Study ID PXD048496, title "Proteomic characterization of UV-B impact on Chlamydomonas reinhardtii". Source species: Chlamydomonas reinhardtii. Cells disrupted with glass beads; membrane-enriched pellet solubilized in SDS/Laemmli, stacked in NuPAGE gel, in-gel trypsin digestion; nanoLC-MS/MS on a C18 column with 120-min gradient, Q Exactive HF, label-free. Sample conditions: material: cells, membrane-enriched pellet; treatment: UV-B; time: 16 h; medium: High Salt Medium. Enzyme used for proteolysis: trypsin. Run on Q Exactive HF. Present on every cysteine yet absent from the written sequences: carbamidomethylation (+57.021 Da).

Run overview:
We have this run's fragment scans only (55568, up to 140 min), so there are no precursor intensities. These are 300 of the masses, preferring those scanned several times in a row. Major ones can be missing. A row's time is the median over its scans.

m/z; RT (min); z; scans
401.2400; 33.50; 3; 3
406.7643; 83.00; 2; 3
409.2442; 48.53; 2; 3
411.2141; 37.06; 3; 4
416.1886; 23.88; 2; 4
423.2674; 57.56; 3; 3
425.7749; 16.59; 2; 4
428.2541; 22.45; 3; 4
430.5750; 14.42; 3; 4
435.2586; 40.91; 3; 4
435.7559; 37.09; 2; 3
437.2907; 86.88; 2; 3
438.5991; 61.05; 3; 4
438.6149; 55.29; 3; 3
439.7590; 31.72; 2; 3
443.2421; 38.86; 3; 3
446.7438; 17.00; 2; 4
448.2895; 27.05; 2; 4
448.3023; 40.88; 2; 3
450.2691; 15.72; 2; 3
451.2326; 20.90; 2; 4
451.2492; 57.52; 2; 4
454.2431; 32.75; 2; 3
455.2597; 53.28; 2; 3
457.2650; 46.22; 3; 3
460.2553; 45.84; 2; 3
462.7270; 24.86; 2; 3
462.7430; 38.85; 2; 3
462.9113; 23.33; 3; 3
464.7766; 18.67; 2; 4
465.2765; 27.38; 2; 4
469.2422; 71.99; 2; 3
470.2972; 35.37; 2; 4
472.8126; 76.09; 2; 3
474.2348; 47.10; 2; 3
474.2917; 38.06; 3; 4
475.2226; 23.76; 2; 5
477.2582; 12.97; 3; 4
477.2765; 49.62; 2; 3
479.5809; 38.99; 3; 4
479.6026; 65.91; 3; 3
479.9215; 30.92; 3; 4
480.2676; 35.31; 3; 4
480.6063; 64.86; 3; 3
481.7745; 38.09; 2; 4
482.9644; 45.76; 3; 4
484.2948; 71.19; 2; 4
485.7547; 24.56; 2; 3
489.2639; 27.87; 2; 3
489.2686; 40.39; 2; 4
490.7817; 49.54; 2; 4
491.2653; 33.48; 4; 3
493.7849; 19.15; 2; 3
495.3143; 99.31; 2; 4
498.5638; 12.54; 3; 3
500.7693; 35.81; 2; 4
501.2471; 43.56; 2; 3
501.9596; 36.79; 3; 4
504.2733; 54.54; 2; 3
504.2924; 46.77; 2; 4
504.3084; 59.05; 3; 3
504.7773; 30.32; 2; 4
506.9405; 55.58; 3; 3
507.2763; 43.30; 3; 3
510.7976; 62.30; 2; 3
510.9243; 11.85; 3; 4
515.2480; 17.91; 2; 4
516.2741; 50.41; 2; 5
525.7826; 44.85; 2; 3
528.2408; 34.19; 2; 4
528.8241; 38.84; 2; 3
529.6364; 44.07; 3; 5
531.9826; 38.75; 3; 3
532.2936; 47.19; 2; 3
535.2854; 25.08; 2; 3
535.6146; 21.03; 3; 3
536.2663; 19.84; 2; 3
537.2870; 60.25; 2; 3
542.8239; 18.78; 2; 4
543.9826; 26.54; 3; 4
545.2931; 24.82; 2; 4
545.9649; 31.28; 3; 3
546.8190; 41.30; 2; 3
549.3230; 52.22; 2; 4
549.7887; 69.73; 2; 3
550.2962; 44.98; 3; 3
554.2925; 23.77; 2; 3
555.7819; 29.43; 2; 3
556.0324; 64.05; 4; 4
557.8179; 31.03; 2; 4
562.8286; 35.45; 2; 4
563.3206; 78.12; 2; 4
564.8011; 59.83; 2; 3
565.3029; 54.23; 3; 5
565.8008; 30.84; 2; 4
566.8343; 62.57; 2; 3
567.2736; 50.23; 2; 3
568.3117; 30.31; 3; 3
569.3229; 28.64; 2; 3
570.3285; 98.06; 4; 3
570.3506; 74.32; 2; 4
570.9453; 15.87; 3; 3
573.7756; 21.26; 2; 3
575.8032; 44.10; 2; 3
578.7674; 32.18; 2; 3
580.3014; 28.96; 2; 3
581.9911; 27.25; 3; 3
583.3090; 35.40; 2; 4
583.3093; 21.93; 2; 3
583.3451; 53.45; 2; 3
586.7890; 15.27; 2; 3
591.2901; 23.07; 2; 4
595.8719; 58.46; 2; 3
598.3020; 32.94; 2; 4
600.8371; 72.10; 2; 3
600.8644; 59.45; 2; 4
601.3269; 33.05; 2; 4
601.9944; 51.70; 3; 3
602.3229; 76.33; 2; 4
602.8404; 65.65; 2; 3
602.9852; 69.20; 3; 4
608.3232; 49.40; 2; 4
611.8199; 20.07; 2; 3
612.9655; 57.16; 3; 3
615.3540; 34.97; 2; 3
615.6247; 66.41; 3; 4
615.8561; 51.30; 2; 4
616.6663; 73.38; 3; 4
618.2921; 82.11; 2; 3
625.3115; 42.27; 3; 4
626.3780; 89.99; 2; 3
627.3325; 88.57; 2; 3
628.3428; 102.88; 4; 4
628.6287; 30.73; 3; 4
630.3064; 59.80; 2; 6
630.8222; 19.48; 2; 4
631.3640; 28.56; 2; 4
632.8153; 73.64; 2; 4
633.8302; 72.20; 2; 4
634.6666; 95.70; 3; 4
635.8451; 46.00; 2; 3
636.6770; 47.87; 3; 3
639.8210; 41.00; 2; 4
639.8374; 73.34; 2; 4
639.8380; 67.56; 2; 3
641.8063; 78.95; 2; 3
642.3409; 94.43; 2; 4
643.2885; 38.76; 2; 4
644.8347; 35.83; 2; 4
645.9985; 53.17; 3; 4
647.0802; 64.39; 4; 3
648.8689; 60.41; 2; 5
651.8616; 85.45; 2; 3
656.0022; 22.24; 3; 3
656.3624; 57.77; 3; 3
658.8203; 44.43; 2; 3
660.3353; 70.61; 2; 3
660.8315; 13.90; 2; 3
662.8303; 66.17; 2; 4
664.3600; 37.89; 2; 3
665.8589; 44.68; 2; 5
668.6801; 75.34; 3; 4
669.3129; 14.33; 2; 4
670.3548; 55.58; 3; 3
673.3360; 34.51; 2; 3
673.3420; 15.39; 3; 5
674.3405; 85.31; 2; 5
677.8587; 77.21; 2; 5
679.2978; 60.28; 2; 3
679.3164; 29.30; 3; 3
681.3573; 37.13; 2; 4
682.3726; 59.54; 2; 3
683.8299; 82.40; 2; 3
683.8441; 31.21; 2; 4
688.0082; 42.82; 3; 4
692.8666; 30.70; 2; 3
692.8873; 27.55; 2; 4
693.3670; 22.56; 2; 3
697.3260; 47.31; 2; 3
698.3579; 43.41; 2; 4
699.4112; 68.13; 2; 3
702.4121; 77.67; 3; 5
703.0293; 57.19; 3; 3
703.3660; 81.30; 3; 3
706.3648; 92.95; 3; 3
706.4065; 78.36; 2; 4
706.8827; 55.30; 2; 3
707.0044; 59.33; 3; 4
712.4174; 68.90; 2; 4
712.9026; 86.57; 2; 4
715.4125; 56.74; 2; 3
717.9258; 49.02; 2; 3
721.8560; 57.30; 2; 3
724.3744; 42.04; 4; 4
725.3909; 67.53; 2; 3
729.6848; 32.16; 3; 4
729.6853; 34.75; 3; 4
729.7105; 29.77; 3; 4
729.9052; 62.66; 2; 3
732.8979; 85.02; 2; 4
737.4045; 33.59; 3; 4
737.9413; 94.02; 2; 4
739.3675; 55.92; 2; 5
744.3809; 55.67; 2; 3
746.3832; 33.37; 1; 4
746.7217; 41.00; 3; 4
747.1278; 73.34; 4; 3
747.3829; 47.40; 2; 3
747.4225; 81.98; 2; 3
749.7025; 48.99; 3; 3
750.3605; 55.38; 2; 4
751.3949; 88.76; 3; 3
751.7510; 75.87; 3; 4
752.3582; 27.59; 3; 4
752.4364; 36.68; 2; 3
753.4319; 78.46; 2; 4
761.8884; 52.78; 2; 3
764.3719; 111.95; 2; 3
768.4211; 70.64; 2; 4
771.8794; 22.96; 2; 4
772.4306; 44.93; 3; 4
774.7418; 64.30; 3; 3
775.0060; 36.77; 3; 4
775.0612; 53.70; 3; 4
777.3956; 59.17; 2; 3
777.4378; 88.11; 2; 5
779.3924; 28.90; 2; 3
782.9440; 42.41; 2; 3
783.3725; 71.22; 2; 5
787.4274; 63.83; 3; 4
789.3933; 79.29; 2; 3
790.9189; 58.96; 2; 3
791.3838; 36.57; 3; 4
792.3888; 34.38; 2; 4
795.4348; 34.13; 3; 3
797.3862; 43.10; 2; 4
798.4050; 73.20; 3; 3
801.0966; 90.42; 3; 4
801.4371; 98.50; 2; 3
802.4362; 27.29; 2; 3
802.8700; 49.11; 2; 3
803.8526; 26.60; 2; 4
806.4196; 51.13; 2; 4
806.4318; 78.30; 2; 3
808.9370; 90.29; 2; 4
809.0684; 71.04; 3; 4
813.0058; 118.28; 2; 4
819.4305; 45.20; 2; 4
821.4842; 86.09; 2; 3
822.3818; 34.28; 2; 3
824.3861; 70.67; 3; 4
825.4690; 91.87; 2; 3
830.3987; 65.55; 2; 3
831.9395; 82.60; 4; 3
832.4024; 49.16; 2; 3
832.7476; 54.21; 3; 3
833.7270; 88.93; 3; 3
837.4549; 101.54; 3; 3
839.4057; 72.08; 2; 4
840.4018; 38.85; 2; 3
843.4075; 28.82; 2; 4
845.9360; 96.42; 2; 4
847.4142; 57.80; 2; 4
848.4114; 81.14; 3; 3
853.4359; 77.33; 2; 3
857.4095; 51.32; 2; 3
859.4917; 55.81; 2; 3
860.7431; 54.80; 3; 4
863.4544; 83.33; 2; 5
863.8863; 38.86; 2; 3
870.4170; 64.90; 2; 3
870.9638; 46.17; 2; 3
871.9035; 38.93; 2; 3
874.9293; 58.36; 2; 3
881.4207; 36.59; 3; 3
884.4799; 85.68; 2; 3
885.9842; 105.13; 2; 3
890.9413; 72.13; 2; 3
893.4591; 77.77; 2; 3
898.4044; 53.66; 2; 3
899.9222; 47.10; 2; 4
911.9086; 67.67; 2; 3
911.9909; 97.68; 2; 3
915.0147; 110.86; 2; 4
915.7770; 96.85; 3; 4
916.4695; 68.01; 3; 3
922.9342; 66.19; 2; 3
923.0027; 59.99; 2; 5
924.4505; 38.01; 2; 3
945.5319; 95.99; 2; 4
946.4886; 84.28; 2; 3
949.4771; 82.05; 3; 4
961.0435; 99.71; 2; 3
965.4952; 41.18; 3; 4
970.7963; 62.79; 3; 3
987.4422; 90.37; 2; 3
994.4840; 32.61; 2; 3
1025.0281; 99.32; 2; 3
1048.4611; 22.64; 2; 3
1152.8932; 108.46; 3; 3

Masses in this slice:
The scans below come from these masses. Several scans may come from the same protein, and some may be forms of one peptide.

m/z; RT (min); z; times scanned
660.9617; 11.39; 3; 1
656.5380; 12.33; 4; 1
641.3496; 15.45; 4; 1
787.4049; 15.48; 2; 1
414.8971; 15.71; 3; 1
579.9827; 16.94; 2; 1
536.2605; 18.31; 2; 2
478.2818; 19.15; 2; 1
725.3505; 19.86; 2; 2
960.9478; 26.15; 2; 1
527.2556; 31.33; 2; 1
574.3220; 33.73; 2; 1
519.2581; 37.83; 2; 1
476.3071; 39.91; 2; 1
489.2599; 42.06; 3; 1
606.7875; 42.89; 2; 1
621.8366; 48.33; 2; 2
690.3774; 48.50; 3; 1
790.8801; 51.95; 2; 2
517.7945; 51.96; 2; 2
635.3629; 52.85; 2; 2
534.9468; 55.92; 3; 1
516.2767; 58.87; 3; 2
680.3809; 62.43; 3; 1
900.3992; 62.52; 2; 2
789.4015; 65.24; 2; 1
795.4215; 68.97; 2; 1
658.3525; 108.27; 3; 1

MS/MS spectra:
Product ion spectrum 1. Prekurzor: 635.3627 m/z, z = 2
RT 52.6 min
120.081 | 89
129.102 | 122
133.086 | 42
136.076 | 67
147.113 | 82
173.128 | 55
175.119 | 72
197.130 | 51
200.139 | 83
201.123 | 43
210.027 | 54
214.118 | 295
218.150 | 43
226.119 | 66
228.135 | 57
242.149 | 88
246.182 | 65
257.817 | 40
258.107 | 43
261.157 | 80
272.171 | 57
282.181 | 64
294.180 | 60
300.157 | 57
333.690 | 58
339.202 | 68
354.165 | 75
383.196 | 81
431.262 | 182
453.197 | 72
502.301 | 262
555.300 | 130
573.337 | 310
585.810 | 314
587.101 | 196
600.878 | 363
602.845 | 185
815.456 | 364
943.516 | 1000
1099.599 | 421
Possible sequences: {"VNIQELAAGLNK": "almost certain, 99%"}
Source protein: Signal recognition particle 54 kDa protein (CHLRE_13g569200v5, A8HS79)
Annotation:
129.102 y1-H2O
147.113 y1
200.139 internal NI-CO
214.118 b2
228.135 internal NI
242.149 internal IQ
258.107 internal QE
261.157 y2
431.262 y4
502.301 y5
573.337 y6
815.456 y8
943.516 y9

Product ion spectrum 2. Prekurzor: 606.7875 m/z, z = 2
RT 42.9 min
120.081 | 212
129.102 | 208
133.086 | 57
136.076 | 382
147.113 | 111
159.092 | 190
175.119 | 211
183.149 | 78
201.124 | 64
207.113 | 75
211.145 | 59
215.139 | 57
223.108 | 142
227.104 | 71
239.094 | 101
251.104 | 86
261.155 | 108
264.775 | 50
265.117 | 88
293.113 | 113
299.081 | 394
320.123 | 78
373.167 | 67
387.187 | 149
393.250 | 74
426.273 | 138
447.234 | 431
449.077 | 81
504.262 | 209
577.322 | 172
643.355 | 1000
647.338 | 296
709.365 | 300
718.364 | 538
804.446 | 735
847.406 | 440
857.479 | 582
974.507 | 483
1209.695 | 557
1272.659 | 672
Possible sequences: {"YSFGDPVWNK": "almost certain, 98%"}
Source protein: Gliding motility related CaM kinase (CHLRE_16g665364v5, Q6V8K6)
Annotation:
120.081 Imm-F
129.102 y1-H2O
136.076 Imm-Y
147.113 y1
159.092 Imm-W
223.108 a2
251.104 b2
261.155 y2
320.123 internal FGD
447.234 y3
643.355 y5

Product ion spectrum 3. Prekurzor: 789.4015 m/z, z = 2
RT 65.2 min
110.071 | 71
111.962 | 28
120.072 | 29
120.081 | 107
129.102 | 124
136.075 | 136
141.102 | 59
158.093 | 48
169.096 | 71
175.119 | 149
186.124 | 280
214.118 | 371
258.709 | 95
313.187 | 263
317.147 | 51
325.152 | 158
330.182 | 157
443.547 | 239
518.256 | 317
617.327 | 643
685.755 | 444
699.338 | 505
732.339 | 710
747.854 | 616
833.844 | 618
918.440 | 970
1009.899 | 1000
Possible sequences: {"NVVFTVWDVGGQEK": "highly likely, 90%"}
Source protein: Arf (CHLRE_12g487850v5, A8ILA3)
Annotation:
120.081 Imm-F
129.102 y1-H2O
186.124 a2
214.118 b2
313.187 b3
518.256 y5
617.327 y6
732.339 y7
918.440 y8

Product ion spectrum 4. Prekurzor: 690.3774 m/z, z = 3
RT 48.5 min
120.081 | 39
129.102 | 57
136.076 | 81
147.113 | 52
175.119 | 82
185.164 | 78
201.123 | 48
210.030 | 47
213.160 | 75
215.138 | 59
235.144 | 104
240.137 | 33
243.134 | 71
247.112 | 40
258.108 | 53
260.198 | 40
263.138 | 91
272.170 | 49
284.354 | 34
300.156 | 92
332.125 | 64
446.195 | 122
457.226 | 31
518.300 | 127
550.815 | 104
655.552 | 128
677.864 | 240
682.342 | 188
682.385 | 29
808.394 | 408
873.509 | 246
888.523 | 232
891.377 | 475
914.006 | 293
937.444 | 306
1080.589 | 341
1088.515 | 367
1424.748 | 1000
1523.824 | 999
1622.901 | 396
Possible sequences: {"LEGFVVAAGQPLGEQELRR": "highly likely, 90%"}
Source protein: tRNA ligase phosphodiesterase domain-containing protein (CHLRE_07g352800v5, A0A2K3DLH3)
Annotation:
120.081 Imm-F
175.119 y1
215.138 a2
243.134 b2
258.108 internal EQ
300.156 b3
914.006 y17^2
1080.589 y9-NH3
1424.748 y13
1523.824 y14
1622.901 y15

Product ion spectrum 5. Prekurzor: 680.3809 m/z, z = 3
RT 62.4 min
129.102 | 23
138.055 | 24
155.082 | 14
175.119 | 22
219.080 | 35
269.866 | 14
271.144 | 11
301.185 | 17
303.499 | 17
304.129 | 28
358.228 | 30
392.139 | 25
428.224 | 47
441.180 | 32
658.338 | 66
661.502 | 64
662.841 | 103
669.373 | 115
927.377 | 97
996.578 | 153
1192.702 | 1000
Possible sequences: {"AM(ox)ATGVTAKPVTILQIVD(-h2o)GR": "about even, 40%"}
Source protein: Lhc-like protein Lhl3 (Lhl3, Q5W9T2), if the peptide is right
Annotation:
155.082 b2-CH4SO
175.119 y1
219.080 b2
301.185 internal TAK
428.224 y4
669.373 y6
996.578 y9
1192.702 y11

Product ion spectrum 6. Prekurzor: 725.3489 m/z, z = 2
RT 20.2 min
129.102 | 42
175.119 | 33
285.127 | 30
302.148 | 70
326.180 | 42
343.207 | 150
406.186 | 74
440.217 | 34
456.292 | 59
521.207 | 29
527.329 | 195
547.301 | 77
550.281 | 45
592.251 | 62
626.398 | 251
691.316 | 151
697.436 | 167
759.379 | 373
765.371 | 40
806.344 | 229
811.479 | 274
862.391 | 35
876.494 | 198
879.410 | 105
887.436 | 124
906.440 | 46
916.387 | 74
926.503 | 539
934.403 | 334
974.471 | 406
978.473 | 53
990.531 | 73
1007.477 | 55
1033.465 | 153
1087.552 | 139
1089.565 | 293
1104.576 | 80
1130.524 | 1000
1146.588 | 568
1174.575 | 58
Possible sequences: {"TSSSLSQPDLQMR": "highly likely, 90%"}
Source protein: Fatty acid photodecarboxylase, chloroplastic (FAP, A8JHB7)
Annotation:
175.119 y1
547.301 y4
691.316 b7
759.379 y6
887.436 y7
974.471 y8
1087.552 y9
1174.575 y10
Another precursor seems to contribute: GGSTGYDNAVALPAR (2+), giving y3 343.207, y4 456.292, y5 527.329, y6 626.398, y7 697.436, y8 811.479, y9 926.503, y10 1089.565, y11 1146.588

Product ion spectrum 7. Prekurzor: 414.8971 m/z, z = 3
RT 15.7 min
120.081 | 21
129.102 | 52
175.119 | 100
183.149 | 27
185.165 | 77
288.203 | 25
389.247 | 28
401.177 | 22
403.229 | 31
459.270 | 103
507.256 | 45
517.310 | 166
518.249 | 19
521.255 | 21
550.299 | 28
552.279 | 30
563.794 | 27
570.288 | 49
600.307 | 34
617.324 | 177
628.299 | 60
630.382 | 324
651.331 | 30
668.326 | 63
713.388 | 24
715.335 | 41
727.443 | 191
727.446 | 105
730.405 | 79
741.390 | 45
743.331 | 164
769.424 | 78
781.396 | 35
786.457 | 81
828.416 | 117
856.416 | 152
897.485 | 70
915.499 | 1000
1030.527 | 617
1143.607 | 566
Possible sequences: {"VLDERDNLIR": "almost certain, 98%"}
Source protein: ATP synthase subunit b', chloroplastic (ATPF2, A8J785)
Annotation:
175.119 y1
185.165 a2
288.203 y2
401.177 internal DER
507.256 y8-NH3^2
563.794 y9-NH3^2
769.424 y6-NH3
786.457 y6
897.485 y7-H2O
915.499 y7
1030.527 y8
1143.607 y9

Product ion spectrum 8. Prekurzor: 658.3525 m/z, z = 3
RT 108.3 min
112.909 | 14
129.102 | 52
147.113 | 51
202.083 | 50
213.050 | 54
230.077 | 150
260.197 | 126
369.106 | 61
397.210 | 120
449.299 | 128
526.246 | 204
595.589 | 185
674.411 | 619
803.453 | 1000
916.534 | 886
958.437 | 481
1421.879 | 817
Possible sequences: {"DNTGDVDKLVLEAETILK": "highly likely, 90%"}
Source protein: ATP synthase subunit b', chloroplastic (ATPF2, A8J785)
Annotation:
129.102 y1-H2O
147.113 y1
202.083 a2
213.050 b2-NH3
230.077 b2
260.197 y2
674.411 y6
803.453 y7
916.534 y8

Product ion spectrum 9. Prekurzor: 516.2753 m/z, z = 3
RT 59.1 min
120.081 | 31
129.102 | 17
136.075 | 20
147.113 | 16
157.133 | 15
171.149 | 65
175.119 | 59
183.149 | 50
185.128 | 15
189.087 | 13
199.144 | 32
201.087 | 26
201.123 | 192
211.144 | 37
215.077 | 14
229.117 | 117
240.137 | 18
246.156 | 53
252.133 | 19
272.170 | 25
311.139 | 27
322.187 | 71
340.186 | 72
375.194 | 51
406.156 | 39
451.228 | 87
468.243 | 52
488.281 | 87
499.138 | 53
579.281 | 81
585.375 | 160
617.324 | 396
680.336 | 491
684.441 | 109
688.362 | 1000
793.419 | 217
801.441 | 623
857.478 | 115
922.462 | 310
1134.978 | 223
Possible sequences: {"VVSEPLELTQEFR": "almost certain, 99%"}
Source protein: NADH:ubiquinone oxidoreductase 30kDa subunit domain-containing protein (CHLRE_07g327400v5, A8IHL3)
Annotation:
120.081 Imm-F
171.149 a2
175.119 y1
199.144 b2
322.187 y2
340.186 internal EPL
451.228 y3
680.336 y5
793.419 y6
922.462 y7

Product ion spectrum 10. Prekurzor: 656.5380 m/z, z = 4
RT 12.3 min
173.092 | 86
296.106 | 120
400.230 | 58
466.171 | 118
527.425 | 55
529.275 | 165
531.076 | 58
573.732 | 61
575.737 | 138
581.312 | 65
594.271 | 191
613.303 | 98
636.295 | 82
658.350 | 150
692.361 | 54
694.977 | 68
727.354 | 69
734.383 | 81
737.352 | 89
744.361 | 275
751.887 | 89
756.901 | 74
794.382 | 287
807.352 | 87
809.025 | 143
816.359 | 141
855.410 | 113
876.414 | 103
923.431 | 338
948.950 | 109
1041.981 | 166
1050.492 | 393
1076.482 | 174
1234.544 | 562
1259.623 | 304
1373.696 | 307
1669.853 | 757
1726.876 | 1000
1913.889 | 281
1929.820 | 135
Possible sequences: {"AECYADGPKPYHGTGGSMNTEQPR": "highly likely, 90%"}
Source protein: Fatty acid photodecarboxylase, chloroplastic (FAP, A8JHB7)
Annotation:
173.092 a2
400.230 y3
529.275 y4
613.303 y5-NH3
744.361 y6
807.352 y15-H2O^2
816.359 y15^2
948.950 y18-NH3^2
1041.981 y20-NH3^2
1050.492 y20^2
1076.482 y10
1234.544 y12
1913.889 y18

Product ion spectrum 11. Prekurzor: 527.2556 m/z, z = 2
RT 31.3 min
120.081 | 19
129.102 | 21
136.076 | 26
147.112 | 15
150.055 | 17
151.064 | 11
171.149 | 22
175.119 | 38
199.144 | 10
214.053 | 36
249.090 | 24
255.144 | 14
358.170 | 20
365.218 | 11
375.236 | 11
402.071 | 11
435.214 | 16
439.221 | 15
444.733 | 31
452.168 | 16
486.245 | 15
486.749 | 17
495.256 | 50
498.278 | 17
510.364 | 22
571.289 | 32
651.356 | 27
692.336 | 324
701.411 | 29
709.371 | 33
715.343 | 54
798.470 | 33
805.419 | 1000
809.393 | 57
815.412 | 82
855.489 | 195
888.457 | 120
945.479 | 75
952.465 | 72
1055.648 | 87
Possible sequences: {"TM(ox)IN(-nh3)GYSIR": "about even, 55%"}
Source protein: Pherophorin domain-containing protein (CHLRE_09g396100v5, A0A2K3DD77), if the peptide is right
Annotation:
136.076 Imm-Y
175.119 y1
249.090 b2
375.236 y3
495.256 prec-CH4SO^2
692.336 y6
805.419 y7
888.457 y8-CH4SO
952.465 y8

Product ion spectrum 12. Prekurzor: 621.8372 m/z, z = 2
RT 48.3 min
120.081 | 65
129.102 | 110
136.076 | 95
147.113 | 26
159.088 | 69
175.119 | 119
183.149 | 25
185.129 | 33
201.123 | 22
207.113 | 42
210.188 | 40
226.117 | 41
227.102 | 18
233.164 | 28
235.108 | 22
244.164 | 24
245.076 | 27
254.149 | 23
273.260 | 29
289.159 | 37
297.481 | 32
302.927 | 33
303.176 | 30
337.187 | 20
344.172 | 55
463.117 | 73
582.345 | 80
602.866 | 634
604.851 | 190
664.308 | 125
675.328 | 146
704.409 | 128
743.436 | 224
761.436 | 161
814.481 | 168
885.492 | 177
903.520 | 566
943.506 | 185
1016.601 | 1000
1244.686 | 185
Possible sequences: {"LADEALEVLGGR": "highly likely, 90%"}
Source protein: SET domain-containing protein (CHLRE_17g719400v5, A0A2K3CQ77)
Annotation:
175.119 y1
185.129 b2
289.159 y3
743.436 y7
814.481 y8
943.506 y9

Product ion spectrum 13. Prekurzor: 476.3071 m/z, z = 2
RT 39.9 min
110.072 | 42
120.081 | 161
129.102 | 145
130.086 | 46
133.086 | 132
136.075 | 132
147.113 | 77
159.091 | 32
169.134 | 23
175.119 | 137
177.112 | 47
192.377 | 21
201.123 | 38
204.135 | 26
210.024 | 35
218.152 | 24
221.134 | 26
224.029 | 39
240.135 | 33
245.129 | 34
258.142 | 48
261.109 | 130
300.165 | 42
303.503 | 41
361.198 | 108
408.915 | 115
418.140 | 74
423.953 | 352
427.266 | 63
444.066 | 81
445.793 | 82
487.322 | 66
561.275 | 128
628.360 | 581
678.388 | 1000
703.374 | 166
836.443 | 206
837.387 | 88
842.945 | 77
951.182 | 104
Possible sequences: unidentified

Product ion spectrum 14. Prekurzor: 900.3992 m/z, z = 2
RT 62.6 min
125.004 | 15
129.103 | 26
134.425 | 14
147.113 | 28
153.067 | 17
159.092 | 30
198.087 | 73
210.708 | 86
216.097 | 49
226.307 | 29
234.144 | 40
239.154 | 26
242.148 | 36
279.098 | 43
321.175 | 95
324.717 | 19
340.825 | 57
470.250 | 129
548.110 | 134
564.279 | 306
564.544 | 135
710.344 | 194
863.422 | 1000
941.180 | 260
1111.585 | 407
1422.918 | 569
Possible sequences: {"GSAADYDAWGLEGWSSK": "highly likely, 90%"}
Source protein: Fatty acid photodecarboxylase, chloroplastic (FAP, A8JHB7)
Annotation:
129.103 y1-H2O
147.113 y1
159.092 Imm-W
198.087 b3-H2O
216.097 b3
234.144 y2
279.098 internal DY
321.175 y3
564.279 y5
863.422 y8

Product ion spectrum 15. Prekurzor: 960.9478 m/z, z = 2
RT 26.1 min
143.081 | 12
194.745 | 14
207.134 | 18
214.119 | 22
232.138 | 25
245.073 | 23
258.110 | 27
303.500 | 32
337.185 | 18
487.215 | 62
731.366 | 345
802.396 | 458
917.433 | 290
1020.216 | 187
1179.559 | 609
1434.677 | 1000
Possible sequences: {"AAAADSPASYVDAPSSVEGR": "highly likely, 90%"}
Source protein: Amine oxidase domain-containing protein (CHLRE_13g587500v5, A0A2K3D0T7)
Annotation:
143.081 b2
214.119 b3
232.138 y2
258.110 internal AAD
487.215 b6
731.366 y7
802.396 y8
917.433 y9
1179.559 y11
1434.677 y14

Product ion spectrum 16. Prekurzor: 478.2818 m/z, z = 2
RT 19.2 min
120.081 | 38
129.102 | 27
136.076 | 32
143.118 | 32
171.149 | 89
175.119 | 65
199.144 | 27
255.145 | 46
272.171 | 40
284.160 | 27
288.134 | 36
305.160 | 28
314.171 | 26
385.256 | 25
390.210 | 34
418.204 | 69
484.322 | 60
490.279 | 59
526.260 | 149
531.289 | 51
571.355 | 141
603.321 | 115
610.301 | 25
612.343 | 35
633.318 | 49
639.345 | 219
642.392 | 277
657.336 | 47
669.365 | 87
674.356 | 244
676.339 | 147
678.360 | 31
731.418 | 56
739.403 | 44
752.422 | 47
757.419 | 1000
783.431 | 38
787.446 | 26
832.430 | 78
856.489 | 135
Possible sequences: {"VVDASVLPR": "almost certain, 99%"}
Source protein: Fatty acid photodecarboxylase, chloroplastic (FAP, A8JHB7)
Annotation:
171.149 a2
175.119 y1
199.144 b2
255.145 y2-NH3
272.171 y2
314.171 b3
385.256 y3
484.322 y4
571.355 y5
642.392 y6
739.403 y7-H2O
757.419 y7
856.489 y8

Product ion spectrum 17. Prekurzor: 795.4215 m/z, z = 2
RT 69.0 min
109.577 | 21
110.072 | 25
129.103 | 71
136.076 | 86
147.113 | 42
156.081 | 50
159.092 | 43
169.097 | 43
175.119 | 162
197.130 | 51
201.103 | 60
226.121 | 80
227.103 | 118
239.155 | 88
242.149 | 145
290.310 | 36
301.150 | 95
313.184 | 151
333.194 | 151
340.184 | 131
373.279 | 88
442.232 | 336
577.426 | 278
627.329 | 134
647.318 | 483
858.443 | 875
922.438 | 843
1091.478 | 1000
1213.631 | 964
Possible sequences: {"GAIAELIFQPM(ox)VER": "highly likely, 90%"}
Source protein: Amine oxidase domain-containing protein (CHLRE_13g587500v5, A0A2K3D0T7)
Annotation:
175.119 y1
242.149 b3
313.184 b4
442.232 b5
647.318 y5
858.443 y7-CH4SO
922.438 y7

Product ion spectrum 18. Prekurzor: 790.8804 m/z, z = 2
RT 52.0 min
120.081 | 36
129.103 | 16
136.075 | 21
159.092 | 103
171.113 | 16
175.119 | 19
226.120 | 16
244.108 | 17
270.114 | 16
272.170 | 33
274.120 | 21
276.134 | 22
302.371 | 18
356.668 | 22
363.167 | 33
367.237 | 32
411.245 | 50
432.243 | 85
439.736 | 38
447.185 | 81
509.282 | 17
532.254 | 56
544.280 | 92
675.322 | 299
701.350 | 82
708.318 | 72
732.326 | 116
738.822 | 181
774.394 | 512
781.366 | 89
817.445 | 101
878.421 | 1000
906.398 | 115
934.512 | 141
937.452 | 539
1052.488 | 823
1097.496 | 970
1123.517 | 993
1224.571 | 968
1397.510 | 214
Possible sequences: {"LGWTADYVMANSPR": "almost certain, 99%"}
Source protein: Pherophorin domain-containing protein (CHLRE_09g396100v5, A0A2K3DD77)
Annotation:
136.075 Imm-Y
159.092 Imm-W
171.113 b2
175.119 y1
244.108 internal GW
272.170 y2
544.280 y5
675.322 y6
774.394 y7
937.452 y8
1052.488 y9
1123.517 y10
1224.571 y11

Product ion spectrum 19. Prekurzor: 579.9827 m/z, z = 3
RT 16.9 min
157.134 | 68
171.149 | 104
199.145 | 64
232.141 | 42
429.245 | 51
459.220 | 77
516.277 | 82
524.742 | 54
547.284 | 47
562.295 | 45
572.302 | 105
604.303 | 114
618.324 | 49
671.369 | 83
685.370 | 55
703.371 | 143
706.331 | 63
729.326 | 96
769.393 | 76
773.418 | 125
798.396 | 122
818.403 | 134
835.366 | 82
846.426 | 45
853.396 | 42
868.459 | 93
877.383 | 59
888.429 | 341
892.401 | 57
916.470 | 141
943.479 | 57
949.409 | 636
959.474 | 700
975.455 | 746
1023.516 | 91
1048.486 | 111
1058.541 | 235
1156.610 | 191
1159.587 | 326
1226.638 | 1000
Possible sequences: {"VVEAIPAVADEKSPQGK": "almost certain, 99%"}
Source protein: Gliding motility related CaM kinase (CHLRE_16g665364v5, Q6V8K6)
Annotation:
171.149 a2
199.145 b2
429.245 y4
516.277 y5
773.418 y7
888.429 y8
959.474 y9
1058.541 y10
1226.638 y12

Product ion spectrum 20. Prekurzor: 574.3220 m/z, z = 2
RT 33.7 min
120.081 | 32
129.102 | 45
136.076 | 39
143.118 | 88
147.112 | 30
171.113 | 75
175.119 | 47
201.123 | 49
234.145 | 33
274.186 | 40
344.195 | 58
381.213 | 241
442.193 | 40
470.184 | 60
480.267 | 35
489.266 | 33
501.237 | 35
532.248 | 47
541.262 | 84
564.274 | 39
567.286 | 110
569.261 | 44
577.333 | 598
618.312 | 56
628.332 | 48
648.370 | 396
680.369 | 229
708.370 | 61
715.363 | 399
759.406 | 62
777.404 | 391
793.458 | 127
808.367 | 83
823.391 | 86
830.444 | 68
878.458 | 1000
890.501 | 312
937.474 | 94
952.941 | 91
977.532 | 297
Possible sequences: {"GLVTEAPVFSK": "almost certain, 99%"}
Source protein: Amine oxidase domain-containing protein (CHLRE_13g587500v5, A0A2K3D0T7)
Annotation:
120.081 Imm-F
129.102 y1-H2O
143.118 a2
147.112 y1
171.113 b2
201.123 internal VT
234.145 y2
344.195 internal PVF
381.213 y3
480.267 y9-H2O^2
489.266 y9^2
577.333 y5
648.370 y6
759.406 y7-H2O
777.404 y7
878.458 y8
977.532 y9

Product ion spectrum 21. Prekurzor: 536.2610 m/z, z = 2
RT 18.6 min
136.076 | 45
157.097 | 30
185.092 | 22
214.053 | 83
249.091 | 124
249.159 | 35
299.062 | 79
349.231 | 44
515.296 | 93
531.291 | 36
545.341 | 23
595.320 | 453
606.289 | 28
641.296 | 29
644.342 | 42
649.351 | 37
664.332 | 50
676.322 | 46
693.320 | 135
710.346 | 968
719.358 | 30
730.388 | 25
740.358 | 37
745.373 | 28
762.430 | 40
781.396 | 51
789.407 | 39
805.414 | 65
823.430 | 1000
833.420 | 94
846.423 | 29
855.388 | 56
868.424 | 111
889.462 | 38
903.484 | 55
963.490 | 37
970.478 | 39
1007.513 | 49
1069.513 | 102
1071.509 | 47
Possible sequences: {"TM(ox)IN(deam)GYSIR": "almost certain, 99%"}
Source protein: Pherophorin domain-containing protein (CHLRE_09g396100v5, A0A2K3DD77)
Annotation:
136.076 Imm-Y
185.092 b2-CH4SO
249.091 b2
595.320 y5
693.320 y6-NH3
710.346 y6
805.414 y7-H2O
823.430 y7
1071.509 prec

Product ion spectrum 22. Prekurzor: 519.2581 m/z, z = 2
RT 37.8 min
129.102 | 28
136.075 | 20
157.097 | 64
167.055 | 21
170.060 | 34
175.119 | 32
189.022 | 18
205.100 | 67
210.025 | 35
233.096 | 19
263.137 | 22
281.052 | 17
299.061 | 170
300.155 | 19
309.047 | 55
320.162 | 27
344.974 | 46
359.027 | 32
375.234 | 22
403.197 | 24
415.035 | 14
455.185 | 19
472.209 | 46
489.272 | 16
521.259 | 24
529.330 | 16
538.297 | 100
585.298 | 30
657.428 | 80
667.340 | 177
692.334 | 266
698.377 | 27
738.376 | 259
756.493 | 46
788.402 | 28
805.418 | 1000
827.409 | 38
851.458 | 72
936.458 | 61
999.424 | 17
Possible sequences: {"TMIN(-nh3)GYSIR": "more likely than not, 70%"}
Source protein: Pherophorin domain-containing protein (CHLRE_09g396100v5, A0A2K3DD77), if the peptide is right
Annotation:
136.075 Imm-Y
175.119 y1
205.100 a2
233.096 b2
375.234 y3
538.297 y4
692.334 y6
805.418 y7
936.458 y8

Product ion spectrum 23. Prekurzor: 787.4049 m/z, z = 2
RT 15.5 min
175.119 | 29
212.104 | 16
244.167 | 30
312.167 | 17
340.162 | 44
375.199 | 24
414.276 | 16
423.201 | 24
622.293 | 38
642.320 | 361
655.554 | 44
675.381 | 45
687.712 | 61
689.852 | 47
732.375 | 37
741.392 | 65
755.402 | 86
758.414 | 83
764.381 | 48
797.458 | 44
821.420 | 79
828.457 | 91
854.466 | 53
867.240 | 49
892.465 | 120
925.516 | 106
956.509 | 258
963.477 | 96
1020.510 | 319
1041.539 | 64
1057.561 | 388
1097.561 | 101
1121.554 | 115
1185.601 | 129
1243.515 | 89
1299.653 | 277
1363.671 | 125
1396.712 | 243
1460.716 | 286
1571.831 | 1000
Possible sequences: {"IPGGQTGAATVM(ox)VAER": "almost certain, 99%"}
Source protein: Fatty acid photodecarboxylase, chloroplastic (FAP, A8JHB7)
Annotation:
175.119 y1
212.104 internal PGG
340.162 internal PGGQ
375.199 y3
755.402 prec-CH4SO^2
821.420 y7
828.457 y8-CH4SO
892.465 y8
963.477 y9
1020.510 y10
1057.561 y11-CH4SO
1121.554 y11
1363.671 y14
1396.712 y15-CH4SO
1460.716 y15

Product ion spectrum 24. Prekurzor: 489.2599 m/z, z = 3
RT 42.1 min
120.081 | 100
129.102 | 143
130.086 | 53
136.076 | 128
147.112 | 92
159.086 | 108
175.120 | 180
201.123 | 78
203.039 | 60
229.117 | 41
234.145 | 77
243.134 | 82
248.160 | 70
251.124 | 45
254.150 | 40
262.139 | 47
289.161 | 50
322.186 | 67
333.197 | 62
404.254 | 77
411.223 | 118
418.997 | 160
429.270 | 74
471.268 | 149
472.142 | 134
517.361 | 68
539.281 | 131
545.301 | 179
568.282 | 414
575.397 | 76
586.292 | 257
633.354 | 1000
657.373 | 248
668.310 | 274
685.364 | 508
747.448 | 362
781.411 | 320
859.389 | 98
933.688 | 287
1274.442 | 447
Possible sequences: {"GRDVASVIEQYTK": "almost certain, 99%"}
Source protein: Uridine kinase (CHLRE_16g681850v5, A0A2K3CV13)
Annotation:
129.102 y1-H2O
130.086 y1-NH3
136.076 Imm-Y
147.112 y1
248.160 y2
411.223 y3
539.281 y4
568.282 b6-H2O
586.292 b6
685.364 b7
781.411 y6

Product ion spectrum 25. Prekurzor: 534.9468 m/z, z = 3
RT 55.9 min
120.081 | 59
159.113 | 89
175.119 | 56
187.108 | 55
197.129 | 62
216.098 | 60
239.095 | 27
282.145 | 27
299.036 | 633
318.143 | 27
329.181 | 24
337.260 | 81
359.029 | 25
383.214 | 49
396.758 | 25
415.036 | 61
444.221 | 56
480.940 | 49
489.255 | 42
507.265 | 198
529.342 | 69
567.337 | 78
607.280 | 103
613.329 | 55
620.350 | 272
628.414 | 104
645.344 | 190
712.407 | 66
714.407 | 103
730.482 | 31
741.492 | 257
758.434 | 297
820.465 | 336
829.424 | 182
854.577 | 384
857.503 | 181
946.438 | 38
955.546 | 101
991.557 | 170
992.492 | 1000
Possible sequences: {"SVEVPVYDFALHAR": "almost certain, 99%"}
Source protein: Uridine kinase (CHLRE_16g681850v5, A0A2K3CV13)
Annotation:
120.081 Imm-F
159.113 a2
175.119 y1
187.108 b2
383.214 y3
567.337 y5
714.407 y6
829.424 y7
992.492 y8

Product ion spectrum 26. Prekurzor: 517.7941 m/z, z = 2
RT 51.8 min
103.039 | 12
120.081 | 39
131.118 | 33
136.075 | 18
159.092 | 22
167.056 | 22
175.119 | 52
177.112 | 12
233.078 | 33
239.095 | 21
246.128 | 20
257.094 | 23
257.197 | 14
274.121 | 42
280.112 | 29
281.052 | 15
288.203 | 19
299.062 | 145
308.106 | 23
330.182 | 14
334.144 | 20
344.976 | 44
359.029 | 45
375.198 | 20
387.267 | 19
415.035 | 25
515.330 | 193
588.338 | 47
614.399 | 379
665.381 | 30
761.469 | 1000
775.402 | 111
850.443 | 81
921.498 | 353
Possible sequences: {"LCFVQVLR": "almost certain, 99%"}
Source protein: Gliding motility related CaM kinase (CHLRE_16g665364v5, Q6V8K6)
Annotation:
120.081 Imm-F
175.119 y1
246.128 a2
274.121 b2
280.112 internal CF-CO
288.203 y2
308.106 internal CF
515.330 y4
614.399 y5
761.469 y6
921.498 y7

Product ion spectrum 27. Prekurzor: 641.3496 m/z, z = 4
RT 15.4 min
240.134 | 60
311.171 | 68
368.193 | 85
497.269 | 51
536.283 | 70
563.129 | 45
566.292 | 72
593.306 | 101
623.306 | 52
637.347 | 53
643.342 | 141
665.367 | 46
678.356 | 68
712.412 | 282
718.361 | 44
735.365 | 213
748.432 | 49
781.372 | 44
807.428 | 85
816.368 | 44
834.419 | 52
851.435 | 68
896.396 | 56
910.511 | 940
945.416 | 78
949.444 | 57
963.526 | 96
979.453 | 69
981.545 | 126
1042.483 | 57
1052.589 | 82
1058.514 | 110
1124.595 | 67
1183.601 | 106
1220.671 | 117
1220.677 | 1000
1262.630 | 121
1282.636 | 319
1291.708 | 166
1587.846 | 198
Possible sequences: {"VAAPSAPAAAPAPAQAPAAAPTPARPGSK": "highly likely, 90%"}
Source protein: Gliding motility related CaM kinase (CHLRE_16g665364v5, Q6V8K6)
Annotation:
240.134 internal AAP
311.171 internal APAA
368.193 internal APAQ
497.269 b6
536.283 internal PAPAQA
637.347 y14-H2O^2
665.367 b8
712.412 y7
807.428 b10
910.511 y9
963.526 y10-H2O
981.545 y10
1052.589 y11
1220.677 y13
1291.708 y14
1587.846 y17

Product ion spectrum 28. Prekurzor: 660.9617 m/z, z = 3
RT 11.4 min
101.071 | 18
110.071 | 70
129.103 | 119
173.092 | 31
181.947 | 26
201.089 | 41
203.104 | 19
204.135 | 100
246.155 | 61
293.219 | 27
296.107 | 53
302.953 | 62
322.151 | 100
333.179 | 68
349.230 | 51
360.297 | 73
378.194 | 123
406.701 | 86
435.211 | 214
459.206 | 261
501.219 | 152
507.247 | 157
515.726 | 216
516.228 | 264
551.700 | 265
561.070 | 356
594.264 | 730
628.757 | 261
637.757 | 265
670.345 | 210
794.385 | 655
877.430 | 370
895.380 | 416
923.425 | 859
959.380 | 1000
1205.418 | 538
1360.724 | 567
Possible sequences: {"(ac)-AHAHHTM(ox)DVESLSSSEGK": "almost certain, 99%"}
Source protein: GPR1/FUN34/yaaH family protein (CHLRE_17g702950v5, A0A2K3CP19)
Annotation:
110.071 Imm-H
129.103 y1-H2O
204.135 y2
322.151 b3
333.179 y3
459.206 b4
507.247 y5
594.264 y6
628.757 b11-H2O^2
637.757 b11^2
794.385 y8
895.380 b8-CH4SO
923.425 y9
959.380 b8

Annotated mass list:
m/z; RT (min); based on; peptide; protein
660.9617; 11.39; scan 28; (ac)-AHAHHTM(ox)DVESLSSSEGK; GPR1/FUN34/yaaH family protein (A0A2K3CP19)
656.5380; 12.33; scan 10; AECYADGPKPYHGTGGSMNTEQPR; FAP
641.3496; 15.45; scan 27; VAAPSAPAAAPAPAQAPAAAPTPARPGSK; Gliding motility related CaM kinase (Q6V8K6)
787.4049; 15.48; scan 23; IPGGQTGAATVM(ox)VAER; FAP
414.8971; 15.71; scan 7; VLDERDNLIR; ATPF2
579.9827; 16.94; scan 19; VVEAIPAVADEKSPQGK; Gliding motility related CaM kinase (Q6V8K6)
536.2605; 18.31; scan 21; TM(ox)IN(deam)GYSIR; Pherophorin domain-containing protein (A0A2K3DD77)
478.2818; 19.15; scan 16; VVDASVLPR; FAP
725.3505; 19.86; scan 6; TSSSLSQPDLQMR; FAP
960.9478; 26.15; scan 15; AAAADSPASYVDAPSSVEGR; Amine oxidase domain-containing protein (A0A2K3D0T7)
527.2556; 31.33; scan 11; TM(ox)IN(-nh3)GYSIR (uncertain); Pherophorin domain-containing protein (A0A2K3DD77), if the peptide is right
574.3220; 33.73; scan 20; GLVTEAPVFSK; Amine oxidase domain-containing protein (A0A2K3D0T7)
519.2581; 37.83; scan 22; TMIN(-nh3)GYSIR (uncertain); Pherophorin domain-containing protein (A0A2K3DD77), if the peptide is right
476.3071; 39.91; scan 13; unlabelled; -
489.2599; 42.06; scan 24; GRDVASVIEQYTK; Uridine kinase (A0A2K3CV13)
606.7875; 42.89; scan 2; YSFGDPVWNK; Gliding motility related CaM kinase (Q6V8K6)
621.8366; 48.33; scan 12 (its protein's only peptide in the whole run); LADEALEVLGGR; SET domain-containing protein (A0A2K3CQ77) (rests on one peptide)
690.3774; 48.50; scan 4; LEGFVVAAGQPLGEQELRR; tRNA ligase phosphodiesterase domain-containing protein (A0A2K3DLH3)
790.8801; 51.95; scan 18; LGWTADYVMANSPR; Pherophorin domain-containing protein (A0A2K3DD77)
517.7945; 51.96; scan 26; LCFVQVLR; Gliding motility related CaM kinase (Q6V8K6)
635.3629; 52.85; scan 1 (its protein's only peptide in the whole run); VNIQELAAGLNK; Signal recognition particle 54 kDa protein (A8HS79) (rests on one peptide)
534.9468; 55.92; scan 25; SVEVPVYDFALHAR; Uridine kinase (A0A2K3CV13)
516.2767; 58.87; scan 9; VVSEPLELTQEFR; NADH:ubiquinone oxidoreductase 30kDa subunit domain-containing protein (A8IHL3)
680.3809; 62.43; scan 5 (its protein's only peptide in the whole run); AM(ox)ATGVTAKPVTILQIVD(-h2o)GR (only a guess); Lhl3, if the peptide is right (rests on one peptide)
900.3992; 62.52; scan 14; GSAADYDAWGLEGWSSK; FAP
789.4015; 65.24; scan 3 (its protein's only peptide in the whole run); NVVFTVWDVGGQEK; Arf (A8ILA3) (rests on one peptide)
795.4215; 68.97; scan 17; GAIAELIFQPM(ox)VER; Amine oxidase domain-containing protein (A0A2K3D0T7)
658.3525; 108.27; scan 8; DNTGDVDKLVLEAETILK; ATPF2

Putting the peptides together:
- Scans 2, 19, 26 and 27: 4 peptides of Gliding motility related CaM kinase (CHLRE_16g665364v5, Q6V8K6). These scans cover residues 80-96, 147-175, 293-300 and 409-418 of its 465 residues.
- Scans 6, 10, 14, 16 and 23: 5 peptides of Fatty acid photodecarboxylase, chloroplastic (FAP, A8JHB7). These scans cover residues 140-156, 165-188, 400-412 and 567-591 of its 611 residues.
- Scans 7 and 8: 2 peptides of ATP synthase subunit b', chloroplastic (ATPF2, A8J785). These scans cover residues 99-108 and 116-133 of its 209 residues.
- Scans 15, 17 and 20: 3 peptides of Amine oxidase domain-containing protein (CHLRE_13g587500v5, A0A2K3D0T7). These scans cover residues 67-86, 178-188 and 302-315 of its 598 residues.
- Scans 18 and 21: 2 peptides of Pherophorin domain-containing protein (CHLRE_09g396100v5, A0A2K3DD77). These scans cover residues 86-94 and 121-134 of its 175 residues. Scans 11 and 22 may belong here too.
- Scans 24 and 25: 2 peptides of Uridine kinase (CHLRE_16g681850v5, A0A2K3CV13). These scans cover residues 115-128 and 184-196 of its 455 residues.